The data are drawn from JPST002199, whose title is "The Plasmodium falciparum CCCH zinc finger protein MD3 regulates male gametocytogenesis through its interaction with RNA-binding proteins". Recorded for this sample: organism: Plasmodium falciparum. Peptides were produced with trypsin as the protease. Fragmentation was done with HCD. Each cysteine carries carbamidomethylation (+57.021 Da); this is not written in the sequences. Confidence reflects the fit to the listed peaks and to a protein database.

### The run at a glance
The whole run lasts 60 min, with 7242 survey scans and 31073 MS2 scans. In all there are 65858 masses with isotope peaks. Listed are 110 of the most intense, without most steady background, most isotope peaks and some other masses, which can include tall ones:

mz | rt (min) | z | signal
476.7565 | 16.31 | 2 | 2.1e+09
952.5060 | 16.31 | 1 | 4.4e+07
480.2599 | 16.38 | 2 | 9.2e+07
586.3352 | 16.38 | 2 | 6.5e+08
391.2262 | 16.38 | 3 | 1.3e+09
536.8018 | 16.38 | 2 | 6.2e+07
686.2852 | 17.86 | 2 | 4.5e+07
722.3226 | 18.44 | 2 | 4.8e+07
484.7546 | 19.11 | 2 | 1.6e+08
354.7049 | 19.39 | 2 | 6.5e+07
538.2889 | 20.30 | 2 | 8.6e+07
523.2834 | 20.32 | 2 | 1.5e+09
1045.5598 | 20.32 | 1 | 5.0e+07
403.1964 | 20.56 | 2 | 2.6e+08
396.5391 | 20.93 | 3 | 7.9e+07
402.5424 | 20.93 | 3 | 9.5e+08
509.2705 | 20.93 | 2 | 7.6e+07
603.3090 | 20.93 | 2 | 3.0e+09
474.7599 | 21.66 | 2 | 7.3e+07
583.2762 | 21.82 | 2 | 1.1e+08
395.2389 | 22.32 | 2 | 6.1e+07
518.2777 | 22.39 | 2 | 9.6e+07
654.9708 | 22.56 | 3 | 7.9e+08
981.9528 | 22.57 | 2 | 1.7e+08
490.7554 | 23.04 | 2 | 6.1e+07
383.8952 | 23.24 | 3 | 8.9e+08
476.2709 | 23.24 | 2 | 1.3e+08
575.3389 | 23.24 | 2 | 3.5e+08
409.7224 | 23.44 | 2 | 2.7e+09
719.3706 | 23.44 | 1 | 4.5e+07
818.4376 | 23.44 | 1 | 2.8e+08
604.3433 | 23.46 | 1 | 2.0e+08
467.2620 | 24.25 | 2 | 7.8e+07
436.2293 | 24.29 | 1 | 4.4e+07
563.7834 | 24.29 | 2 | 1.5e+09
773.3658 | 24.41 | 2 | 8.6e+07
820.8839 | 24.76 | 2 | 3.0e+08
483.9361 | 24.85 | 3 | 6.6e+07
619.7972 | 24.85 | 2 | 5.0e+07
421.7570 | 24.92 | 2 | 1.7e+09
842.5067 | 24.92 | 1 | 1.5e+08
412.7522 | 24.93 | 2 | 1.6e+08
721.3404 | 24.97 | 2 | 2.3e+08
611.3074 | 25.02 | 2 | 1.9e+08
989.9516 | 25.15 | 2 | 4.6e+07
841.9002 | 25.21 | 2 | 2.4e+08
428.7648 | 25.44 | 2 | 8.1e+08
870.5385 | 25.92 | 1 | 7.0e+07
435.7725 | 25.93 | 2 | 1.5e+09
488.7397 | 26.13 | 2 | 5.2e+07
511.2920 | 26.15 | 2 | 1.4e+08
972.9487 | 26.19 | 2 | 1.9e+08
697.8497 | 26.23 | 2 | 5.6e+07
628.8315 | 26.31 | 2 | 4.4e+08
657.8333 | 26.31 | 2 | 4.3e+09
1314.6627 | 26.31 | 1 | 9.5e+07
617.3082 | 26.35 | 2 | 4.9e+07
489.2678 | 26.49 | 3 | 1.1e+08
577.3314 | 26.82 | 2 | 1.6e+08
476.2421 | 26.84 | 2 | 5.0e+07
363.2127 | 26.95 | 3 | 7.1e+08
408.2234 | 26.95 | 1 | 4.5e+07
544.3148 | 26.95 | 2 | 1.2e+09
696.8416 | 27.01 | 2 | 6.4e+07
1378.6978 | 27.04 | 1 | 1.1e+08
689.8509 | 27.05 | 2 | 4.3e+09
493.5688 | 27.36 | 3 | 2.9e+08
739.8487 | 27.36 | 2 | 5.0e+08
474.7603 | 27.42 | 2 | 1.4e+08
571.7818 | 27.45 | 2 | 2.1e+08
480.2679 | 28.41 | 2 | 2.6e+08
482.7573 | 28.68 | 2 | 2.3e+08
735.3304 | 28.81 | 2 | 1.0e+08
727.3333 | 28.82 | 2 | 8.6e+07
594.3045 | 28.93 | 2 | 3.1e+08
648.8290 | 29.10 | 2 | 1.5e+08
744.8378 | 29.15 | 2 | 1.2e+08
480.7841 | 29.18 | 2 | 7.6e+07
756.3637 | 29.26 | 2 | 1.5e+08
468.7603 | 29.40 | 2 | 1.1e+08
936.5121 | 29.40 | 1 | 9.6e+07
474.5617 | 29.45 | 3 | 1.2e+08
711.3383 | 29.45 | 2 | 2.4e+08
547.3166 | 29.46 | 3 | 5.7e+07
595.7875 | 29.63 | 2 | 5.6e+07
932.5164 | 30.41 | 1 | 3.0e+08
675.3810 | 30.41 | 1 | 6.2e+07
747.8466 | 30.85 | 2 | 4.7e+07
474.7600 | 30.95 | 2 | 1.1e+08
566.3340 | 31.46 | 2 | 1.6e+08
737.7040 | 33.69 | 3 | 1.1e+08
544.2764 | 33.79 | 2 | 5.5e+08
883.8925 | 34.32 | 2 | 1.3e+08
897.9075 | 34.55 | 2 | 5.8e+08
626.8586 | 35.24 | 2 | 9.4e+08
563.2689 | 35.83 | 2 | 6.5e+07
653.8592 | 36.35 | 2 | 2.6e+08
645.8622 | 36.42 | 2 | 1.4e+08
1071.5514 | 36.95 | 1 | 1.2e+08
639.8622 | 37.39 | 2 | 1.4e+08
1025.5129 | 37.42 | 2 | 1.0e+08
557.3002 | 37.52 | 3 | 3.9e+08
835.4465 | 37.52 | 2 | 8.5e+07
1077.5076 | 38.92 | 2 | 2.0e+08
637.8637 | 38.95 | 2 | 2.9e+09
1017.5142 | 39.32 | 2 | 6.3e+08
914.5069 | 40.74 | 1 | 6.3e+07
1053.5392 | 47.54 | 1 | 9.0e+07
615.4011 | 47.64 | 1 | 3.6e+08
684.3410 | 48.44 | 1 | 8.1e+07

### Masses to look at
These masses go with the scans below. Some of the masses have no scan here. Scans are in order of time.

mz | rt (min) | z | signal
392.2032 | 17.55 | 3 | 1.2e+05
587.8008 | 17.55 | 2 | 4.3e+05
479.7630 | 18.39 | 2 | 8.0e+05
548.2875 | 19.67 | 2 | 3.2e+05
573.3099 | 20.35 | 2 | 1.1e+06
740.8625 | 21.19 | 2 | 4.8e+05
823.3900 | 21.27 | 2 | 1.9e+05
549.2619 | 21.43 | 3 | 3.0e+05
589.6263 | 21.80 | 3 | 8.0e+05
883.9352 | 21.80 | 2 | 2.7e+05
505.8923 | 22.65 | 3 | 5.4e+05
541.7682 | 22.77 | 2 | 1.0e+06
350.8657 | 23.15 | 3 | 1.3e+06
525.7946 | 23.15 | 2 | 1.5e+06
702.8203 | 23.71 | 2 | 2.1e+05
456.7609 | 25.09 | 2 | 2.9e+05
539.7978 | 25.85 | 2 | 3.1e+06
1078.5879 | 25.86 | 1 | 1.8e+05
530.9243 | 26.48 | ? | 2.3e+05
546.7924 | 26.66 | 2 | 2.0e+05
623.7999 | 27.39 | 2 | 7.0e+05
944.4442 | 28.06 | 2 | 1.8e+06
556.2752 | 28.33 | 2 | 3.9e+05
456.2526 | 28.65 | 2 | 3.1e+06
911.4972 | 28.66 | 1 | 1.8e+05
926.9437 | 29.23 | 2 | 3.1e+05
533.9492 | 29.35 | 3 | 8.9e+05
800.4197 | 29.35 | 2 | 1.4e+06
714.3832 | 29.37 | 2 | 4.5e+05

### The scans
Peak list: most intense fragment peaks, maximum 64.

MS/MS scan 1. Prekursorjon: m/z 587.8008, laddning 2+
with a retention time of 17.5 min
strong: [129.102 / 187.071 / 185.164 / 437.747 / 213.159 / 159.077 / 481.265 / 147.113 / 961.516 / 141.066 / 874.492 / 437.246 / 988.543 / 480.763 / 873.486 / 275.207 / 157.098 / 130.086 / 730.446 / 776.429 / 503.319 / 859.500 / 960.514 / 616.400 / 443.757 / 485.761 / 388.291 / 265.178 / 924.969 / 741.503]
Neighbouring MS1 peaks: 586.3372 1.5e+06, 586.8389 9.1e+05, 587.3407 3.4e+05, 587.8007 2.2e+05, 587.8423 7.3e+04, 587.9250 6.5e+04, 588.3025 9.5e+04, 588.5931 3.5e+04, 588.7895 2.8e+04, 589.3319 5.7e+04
Ion assignments:
147.113,y1
275.207,y2
388.291,y3
503.319,y4
616.400,y5
730.446,y6
859.500,y7
988.543,y8
187.071,b2
129.102,y1-18
130.086,y1-17
485.761,y8-18^2+
159.077,a2
Rank 1: GEEENLDIKK
Estimated probability: 0.99
Other candidates: -

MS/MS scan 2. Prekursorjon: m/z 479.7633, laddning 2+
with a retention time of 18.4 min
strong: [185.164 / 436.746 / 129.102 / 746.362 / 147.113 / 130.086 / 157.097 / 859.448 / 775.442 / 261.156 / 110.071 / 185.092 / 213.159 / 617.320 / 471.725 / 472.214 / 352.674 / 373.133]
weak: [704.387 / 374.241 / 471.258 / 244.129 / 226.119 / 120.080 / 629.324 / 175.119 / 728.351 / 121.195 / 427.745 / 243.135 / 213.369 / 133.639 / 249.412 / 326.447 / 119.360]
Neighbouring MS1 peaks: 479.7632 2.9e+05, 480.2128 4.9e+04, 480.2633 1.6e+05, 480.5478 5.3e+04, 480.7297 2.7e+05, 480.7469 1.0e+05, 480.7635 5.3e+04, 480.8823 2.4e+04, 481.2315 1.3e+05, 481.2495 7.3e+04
Ion assignments:
147.113,y1
261.156,y2
374.241,y3
617.320,y5
746.362,y6
859.448,y7
213.159,b2
471.258,b4
129.102,y1-18
130.086,y1-17
244.129,y2-17
728.351,y6-18
185.164,a2
243.135,int(LE)
373.133,int(EEN)
Rank 1: VLEENINK
Estimated probability: 0.99
Other candidates: -

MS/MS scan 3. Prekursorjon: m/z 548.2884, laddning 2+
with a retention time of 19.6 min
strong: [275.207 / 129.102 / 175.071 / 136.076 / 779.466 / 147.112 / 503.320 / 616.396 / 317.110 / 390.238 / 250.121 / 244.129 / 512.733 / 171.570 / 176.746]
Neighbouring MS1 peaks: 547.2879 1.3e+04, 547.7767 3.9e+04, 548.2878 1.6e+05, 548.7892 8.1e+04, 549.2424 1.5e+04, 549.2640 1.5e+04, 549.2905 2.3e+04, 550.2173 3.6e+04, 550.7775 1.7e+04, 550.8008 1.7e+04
Ion assignments:
147.112,y1
275.207,y2
390.238,y3
503.320,y4
616.396,y5
779.466,y6
317.110,b3
129.102,y1-18
175.071,a2
244.129,int(DK)
136.076,immonium Y
Rank 1: DSNYLIDKK
Estimated probability: 0.99
Other candidates: -

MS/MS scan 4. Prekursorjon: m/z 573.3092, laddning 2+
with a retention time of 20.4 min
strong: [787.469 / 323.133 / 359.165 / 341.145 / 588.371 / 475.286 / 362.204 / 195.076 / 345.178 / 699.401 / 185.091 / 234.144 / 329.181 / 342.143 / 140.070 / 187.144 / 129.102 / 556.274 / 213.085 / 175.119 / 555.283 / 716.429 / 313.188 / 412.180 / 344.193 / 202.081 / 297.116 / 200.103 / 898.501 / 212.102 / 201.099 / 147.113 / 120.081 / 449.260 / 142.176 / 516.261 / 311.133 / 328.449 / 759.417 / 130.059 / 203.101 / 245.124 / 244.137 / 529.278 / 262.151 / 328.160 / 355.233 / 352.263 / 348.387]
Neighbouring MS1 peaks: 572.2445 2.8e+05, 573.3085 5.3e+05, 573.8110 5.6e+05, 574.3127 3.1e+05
Ion assignments:
147.113,y1
234.144,y2
362.204,y3
475.286,y4
588.371,y5
716.429,y6
787.469,y7
129.102,y1-18
344.193,y3-18
345.178,y3-17
699.401,y6-17
898.501,y8-17
449.260,y8-18^2+
213.085,b2-18
341.145,b3-18
412.180,b4-18
203.101,a2
200.103,int(QA)
313.188,int(AQL)
328.160,int(QAQ)
329.181,int(LQS)
355.233,int(QLL)
Rank 1: ETQAQLLQSK
Estimated probability: 0.99
Other candidates: -

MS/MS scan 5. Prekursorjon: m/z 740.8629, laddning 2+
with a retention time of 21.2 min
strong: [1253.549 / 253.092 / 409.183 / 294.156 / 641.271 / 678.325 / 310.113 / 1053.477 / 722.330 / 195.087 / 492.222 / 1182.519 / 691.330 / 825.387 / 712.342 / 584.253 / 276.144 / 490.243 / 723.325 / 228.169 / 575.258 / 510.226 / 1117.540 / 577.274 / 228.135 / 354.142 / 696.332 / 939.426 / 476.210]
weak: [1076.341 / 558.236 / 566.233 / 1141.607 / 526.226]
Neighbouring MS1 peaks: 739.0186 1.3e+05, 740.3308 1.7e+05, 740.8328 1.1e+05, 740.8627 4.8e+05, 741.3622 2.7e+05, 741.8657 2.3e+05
Ion assignments:
490.243,y4
577.274,y5
678.325,y6
825.387,y7
939.426,y8
1053.477,y9
1182.519,y10
1253.549,y11
691.330,y12^2+
228.169,b2
Rank 1: VKAENNFTSPMSR
Estimated probability: 0.99
Other candidates: -

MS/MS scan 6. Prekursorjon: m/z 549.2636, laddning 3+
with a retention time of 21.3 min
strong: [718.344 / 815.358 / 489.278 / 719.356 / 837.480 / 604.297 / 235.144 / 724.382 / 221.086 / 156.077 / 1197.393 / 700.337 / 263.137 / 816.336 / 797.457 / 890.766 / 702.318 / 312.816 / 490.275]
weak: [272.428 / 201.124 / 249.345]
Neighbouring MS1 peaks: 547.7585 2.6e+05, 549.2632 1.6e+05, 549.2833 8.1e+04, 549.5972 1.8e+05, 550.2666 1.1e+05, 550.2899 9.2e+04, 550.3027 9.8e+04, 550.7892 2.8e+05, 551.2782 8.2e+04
Ion assignments:
489.278,y4
604.297,y5
718.344,y6
700.337,b6
815.358,b7
490.275,y4 iso1
719.356,y6 iso1
Rank 1: DNKDLNDINDSNIR
Estimated probability: 0.90
Other candidates: -

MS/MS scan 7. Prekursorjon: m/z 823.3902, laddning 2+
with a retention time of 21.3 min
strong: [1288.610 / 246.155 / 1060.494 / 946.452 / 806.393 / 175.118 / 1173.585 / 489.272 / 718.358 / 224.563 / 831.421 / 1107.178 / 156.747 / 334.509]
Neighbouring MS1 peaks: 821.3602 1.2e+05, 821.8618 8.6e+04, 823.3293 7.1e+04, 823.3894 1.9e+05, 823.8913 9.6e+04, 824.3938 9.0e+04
Ion assignments:
175.118,y1
489.272,y4
718.358,y6
831.421,y7
946.452,y8
1060.494,y9
1173.585,y10
1288.610,y11
Rank 1: DNKDLNDINDSNIR
Estimated probability: 0.99
Other candidates: -

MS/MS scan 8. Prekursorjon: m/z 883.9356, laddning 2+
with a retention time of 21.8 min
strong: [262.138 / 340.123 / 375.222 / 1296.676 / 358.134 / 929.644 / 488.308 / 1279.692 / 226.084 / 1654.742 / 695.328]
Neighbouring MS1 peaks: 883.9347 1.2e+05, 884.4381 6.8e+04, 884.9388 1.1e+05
Ion assignments:
262.138,y2
375.222,y3
488.308,y4
358.134,b3
226.084,b2-18
340.123,b3-18
Rank 1: ENNLNNENTHVIIDK
Estimated probability: 0.90
Other candidates: -

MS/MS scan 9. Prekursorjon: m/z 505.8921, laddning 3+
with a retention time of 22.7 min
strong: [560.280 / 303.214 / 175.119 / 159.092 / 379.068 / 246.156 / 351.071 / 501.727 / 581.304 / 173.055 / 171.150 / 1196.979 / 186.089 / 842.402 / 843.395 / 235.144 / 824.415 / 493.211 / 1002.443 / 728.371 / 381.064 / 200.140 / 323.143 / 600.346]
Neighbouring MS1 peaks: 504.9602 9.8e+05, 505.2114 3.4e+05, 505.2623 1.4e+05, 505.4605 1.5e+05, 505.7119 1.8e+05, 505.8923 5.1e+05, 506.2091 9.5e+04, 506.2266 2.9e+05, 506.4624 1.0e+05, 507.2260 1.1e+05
Ion assignments:
175.119,y1
303.214,y2
581.304,y4
728.371,y5
1002.443,y7
501.727,y7^2+
173.055,b2
493.211,y7-17^2+
Rank 1: GDNNICNFYDKR
Estimated probability: 0.99
Other candidates: -

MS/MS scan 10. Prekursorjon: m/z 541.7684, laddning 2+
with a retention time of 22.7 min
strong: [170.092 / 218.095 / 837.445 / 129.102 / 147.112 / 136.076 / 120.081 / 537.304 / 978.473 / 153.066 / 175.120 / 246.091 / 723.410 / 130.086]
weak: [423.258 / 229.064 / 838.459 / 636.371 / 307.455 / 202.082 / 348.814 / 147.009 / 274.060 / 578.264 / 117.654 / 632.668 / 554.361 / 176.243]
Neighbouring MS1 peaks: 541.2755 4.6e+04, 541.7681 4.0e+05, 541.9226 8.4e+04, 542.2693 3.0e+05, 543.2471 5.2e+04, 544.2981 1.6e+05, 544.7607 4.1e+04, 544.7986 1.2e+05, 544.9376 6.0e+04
Ion assignments:
147.112,y1
423.258,y3
537.304,y4
636.371,y5
723.410,y6
837.445,y7
246.091,b2
129.102,y1-18
130.086,y1-17
229.064,b2-17
218.095,a2
202.082,int(NS)
136.076,immonium Y
838.459,y7 iso1
Rank 1: NMNSVNYIK
Estimated probability: 0.99
Other candidates: -

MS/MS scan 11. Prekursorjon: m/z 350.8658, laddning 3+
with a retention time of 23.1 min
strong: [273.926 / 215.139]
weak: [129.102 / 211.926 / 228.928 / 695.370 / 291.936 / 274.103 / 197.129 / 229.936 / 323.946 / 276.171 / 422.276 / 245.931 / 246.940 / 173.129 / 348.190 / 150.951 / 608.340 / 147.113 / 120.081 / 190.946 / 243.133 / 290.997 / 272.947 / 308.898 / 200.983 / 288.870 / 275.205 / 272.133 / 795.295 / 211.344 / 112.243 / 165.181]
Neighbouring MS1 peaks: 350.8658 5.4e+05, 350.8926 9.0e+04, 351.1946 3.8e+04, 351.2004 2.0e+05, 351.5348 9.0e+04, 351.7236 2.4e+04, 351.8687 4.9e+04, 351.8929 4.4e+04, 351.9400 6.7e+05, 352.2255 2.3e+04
Ion assignments:
147.113,y1
275.205,y2
422.276,y3
608.340,y5
695.370,y6
348.190,y6^2+
243.133,b2
129.102,y1-18
215.139,a2
120.081,immonium F
Rank 1: LEISGEFKK
Estimated probability: 0.99
Other candidates: -

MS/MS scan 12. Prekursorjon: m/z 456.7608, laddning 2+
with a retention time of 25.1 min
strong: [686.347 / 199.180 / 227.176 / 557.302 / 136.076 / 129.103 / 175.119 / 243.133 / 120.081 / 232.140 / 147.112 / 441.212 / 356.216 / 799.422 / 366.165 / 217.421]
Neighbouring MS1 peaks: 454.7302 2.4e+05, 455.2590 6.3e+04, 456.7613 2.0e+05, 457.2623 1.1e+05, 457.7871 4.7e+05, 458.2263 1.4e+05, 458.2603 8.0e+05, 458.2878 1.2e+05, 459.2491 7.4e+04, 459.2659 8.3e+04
Ion assignments:
175.119,y1
232.140,y2
557.302,y5
686.347,y6
799.422,y7
227.176,b2
356.216,b3
441.212,y4-17
199.180,a2
243.133,int(LE)
Rank 1: LLEVPEGR
Estimated probability: 0.98
Other candidates: -

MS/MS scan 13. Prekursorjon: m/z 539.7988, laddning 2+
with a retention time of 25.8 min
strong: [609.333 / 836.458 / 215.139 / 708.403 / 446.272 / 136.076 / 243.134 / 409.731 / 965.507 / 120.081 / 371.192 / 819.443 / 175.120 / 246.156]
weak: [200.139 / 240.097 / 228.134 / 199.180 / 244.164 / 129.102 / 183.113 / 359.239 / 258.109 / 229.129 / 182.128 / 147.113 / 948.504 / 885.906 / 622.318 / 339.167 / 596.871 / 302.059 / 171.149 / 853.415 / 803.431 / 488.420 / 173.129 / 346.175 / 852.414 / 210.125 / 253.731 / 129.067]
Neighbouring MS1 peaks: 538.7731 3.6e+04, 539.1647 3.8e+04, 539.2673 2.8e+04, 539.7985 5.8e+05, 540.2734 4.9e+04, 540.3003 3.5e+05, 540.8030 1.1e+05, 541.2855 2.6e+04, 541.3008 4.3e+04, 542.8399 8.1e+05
Ion assignments:
175.120,y1
246.156,y2
359.239,y3
446.272,y4
609.333,y5
708.403,y6
836.458,y7
965.507,y8
243.134,b2
371.192,b3
229.129,y2-17
819.443,y7-17
409.731,y7-18^2+
215.139,a2
200.139,int(QV-28)
228.134,int(QV)
240.097,int(EQ-18)
258.109,int(EQ)
136.076,immonium Y
Rank 1: LEQVYSIAR
Estimated probability: 0.99
Other candidates: -

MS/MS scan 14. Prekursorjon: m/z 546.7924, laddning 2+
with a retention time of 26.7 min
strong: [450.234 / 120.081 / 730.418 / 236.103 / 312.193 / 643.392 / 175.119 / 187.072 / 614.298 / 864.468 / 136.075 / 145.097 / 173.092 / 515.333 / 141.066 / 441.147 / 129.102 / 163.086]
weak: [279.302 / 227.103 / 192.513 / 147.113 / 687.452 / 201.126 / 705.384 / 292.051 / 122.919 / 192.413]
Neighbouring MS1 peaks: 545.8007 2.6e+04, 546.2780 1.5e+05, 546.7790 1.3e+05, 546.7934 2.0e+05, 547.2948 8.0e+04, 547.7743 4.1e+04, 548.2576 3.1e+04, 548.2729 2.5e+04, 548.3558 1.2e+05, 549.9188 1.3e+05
Ion assignments: -
Rank 1: no reliable match

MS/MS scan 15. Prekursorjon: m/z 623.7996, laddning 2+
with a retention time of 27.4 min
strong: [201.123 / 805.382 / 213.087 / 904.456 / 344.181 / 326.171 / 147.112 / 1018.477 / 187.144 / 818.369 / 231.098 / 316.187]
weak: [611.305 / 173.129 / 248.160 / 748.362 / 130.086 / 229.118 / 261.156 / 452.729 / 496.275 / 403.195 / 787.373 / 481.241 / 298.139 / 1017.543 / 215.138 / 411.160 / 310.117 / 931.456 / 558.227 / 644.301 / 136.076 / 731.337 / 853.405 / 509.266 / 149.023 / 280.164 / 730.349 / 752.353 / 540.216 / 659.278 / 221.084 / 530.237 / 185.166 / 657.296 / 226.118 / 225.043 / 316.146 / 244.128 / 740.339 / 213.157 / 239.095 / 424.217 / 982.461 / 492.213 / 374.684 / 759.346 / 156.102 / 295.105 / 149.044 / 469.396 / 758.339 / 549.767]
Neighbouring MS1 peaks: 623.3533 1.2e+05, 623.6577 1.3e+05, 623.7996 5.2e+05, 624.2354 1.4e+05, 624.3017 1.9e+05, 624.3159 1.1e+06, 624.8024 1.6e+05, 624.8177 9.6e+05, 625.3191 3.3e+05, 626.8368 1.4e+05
Ion assignments:
147.112,y1
261.156,y2
424.217,y3
481.241,y4
644.301,y5
731.337,y6
818.369,y7
931.456,y8
1018.477,y9
229.118,b2
316.146,b3
130.086,y1-17
244.128,y2-17
298.139,b3-18
748.362,b7-18
805.382,b8-18
201.123,a2
136.076,immonium Y
Rank 1: DISLSSYGYNK
Estimated probability: 0.99
Other candidates: -

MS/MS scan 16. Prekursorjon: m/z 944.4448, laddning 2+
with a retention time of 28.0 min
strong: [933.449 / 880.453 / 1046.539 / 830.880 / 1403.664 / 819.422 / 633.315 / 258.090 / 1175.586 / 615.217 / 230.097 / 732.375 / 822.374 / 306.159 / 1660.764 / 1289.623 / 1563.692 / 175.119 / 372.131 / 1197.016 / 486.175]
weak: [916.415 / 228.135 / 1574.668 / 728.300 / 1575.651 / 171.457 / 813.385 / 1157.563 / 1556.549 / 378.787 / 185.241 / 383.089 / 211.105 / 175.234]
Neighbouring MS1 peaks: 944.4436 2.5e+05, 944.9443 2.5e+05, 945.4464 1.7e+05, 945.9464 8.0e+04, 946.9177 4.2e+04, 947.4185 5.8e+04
Ion assignments:
175.119,y1
306.159,y2
633.315,y5
732.375,y6
819.422,y7
933.449,y8
1046.539,y9
1175.586,y10
1289.623,y11
1403.664,y12
1563.692,y13
1660.764,y14
830.880,y14^2+
228.135,b2
916.415,y8-17
1157.563,y10-18
822.374,y14-17^2+
211.105,b2-17
230.097,int(PC-28)
258.090,int(PC)
372.131,int(NPC)
486.175,int(NPCN)
615.217,int(PCNNE)
728.300,int(PCNNEI)
Rank 1: LNPCNNEINSVNNVMR
Estimated probability: 0.99
Other candidates: -

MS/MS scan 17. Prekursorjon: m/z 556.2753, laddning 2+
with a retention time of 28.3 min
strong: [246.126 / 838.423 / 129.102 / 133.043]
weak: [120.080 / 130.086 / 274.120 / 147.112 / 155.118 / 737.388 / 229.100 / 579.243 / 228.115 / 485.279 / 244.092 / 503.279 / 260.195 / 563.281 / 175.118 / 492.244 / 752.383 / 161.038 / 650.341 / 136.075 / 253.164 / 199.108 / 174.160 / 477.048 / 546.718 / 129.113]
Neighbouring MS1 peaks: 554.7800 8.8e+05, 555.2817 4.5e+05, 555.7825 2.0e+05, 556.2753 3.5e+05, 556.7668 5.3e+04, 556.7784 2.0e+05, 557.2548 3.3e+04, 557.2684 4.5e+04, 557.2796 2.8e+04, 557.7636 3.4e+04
Ion assignments:
147.112,y1
260.195,y2
503.279,y4
650.341,y5
838.423,y7
274.120,b2
129.102,y1-18
130.086,y1-17
133.043,a1
246.126,a2
244.092,int(EN)
120.080,immonium F
Rank 1: CLTSFENIK
Estimated probability: 0.99
Other candidates: -

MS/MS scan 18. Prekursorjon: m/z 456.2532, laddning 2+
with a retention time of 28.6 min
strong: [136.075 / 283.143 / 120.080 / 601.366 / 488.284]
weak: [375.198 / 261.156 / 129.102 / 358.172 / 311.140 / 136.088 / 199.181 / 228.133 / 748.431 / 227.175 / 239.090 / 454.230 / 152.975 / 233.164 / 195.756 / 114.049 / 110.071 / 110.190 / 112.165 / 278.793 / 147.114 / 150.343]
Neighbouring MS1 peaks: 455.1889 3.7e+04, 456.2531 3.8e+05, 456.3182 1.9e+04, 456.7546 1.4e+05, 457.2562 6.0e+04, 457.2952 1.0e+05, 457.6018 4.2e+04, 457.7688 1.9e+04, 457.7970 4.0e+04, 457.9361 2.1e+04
Ion assignments:
147.114,y1
261.156,y2
375.198,y3
488.284,y4
601.366,y5
748.431,y6
311.140,b2
129.102,y1-18
358.172,y3-17
283.143,a2
199.181,int(IL-28)
227.175,int(IL)
228.133,int(LN)
120.080,immonium F
136.075,immonium Y
Rank 1: YFILNNK
Estimated probability: 0.99
Other candidates: -

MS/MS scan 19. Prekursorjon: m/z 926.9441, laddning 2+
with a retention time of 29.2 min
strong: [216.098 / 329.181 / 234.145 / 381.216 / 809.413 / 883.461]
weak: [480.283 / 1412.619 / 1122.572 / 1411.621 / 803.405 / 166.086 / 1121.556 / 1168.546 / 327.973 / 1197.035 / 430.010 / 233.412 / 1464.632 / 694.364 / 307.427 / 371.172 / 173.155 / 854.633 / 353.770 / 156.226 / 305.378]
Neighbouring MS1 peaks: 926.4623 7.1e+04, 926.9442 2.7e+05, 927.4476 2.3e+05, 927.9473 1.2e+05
Ion assignments:
234.145,y2
381.216,y3
480.283,y4
809.413,y7
1168.546,y10
1411.621,y12
216.098,b2
329.181,b3
1412.619,y12 iso1
Rank 1: SQIINENNMNNTVFSK
Estimated probability: 0.99
Other candidates: -

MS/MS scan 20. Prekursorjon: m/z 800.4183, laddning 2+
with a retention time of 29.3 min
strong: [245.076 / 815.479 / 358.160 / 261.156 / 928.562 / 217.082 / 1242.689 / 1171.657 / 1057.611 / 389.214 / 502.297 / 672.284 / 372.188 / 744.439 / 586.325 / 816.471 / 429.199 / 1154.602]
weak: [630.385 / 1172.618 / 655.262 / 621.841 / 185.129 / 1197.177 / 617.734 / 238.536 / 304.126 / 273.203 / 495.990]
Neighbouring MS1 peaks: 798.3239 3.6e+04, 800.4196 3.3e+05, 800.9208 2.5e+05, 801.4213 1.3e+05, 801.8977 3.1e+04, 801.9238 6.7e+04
Ion assignments:
261.156,y2
389.214,y3
502.297,y4
630.385,y5
744.439,y6
815.479,y7
928.562,y8
1057.611,y9
1171.657,y10
586.325,y10^2+
1242.689,y11
621.841,y11^2+
245.076,b2
358.160,b3
429.199,b4
672.284,b6
372.188,y3-17
1154.602,y10-17
655.262,b6-17
217.082,a2
185.129,int(LA)
816.471,y7 iso1
Rank 1: DELANELANKIQNK
Estimated probability: 0.99
Other candidates: -

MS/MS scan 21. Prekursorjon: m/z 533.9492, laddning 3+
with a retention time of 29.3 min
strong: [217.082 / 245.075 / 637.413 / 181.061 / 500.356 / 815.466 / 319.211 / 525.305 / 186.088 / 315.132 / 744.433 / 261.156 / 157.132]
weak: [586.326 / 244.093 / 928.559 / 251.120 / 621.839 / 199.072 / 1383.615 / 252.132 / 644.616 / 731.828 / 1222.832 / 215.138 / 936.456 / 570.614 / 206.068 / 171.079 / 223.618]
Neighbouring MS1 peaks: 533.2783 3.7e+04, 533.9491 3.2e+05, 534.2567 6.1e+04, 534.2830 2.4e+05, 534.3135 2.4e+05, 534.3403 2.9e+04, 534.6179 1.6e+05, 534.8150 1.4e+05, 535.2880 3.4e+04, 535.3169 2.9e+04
Same neutral mass as scan 20, at another charge and at about the same time. Recurring here: that scan's b2, y2, y6, y7, y8, y10^2+ and y11^2+.
Ion assignments:
261.156,y2
744.433,y6
815.466,y7
928.559,y8
586.326,y10^2+
621.839,y11^2+
245.075,b2
217.082,a2
186.088,int(AN)
244.093,int(NE)
315.132,int(ANE)
Rank 1: DELANELANKIQNK
Estimated probability: 0.99
Other candidates: -

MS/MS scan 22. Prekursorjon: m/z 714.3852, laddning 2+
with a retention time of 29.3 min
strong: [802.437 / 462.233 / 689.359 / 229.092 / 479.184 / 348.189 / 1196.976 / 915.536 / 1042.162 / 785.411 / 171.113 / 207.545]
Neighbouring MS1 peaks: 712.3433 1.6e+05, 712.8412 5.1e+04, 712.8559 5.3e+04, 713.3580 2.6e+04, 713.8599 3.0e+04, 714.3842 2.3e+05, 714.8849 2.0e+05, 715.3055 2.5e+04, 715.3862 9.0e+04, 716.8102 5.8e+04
Ion assignments:
348.189,y3
462.233,y4
689.359,y6
802.437,y7
915.536,y8
171.113,b2
785.411,y7-17
229.092,int(NN)
Rank 1: GINNNILNINSNK
Estimated probability: 0.99
Other candidates: -

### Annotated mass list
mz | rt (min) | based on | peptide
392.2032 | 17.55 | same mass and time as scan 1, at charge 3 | GEEENLDIKK
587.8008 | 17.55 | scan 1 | GEEENLDIKK
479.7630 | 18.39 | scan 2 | VLEENINK
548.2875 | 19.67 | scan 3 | DSNYLIDKK
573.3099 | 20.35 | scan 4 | ETQAQLLQSK
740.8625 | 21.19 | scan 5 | VKAENNFTSPMSR
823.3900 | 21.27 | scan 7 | DNKDLNDINDSNIR
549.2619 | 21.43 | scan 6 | DNKDLNDINDSNIR
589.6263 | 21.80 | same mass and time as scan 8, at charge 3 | ENNLNNENTHVIIDK
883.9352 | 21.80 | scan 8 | ENNLNNENTHVIIDK
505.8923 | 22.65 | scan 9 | GDNNICNFYDKR
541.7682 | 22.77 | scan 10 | NMNSVNYIK
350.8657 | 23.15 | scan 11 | LEISGEFKK
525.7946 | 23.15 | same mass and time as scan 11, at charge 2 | LEISGEFKK
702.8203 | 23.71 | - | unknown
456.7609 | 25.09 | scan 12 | LLEVPEGR
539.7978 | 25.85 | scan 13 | LEQVYSIAR
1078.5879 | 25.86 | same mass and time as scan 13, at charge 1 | LEQVYSIAR
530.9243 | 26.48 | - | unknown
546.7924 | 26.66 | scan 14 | unknown
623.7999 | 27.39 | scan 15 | DISLSSYGYNK
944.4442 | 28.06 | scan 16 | LNPCNNEINSVNNVMR
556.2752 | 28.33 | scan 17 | CLTSFENIK
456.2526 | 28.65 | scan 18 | YFILNNK
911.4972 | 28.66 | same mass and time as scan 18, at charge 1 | YFILNNK
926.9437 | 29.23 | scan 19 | SQIINENNMNNTVFSK
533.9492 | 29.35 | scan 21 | DELANELANKIQNK
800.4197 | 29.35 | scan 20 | DELANELANKIQNK
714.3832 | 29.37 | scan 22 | GINNNILNINSNK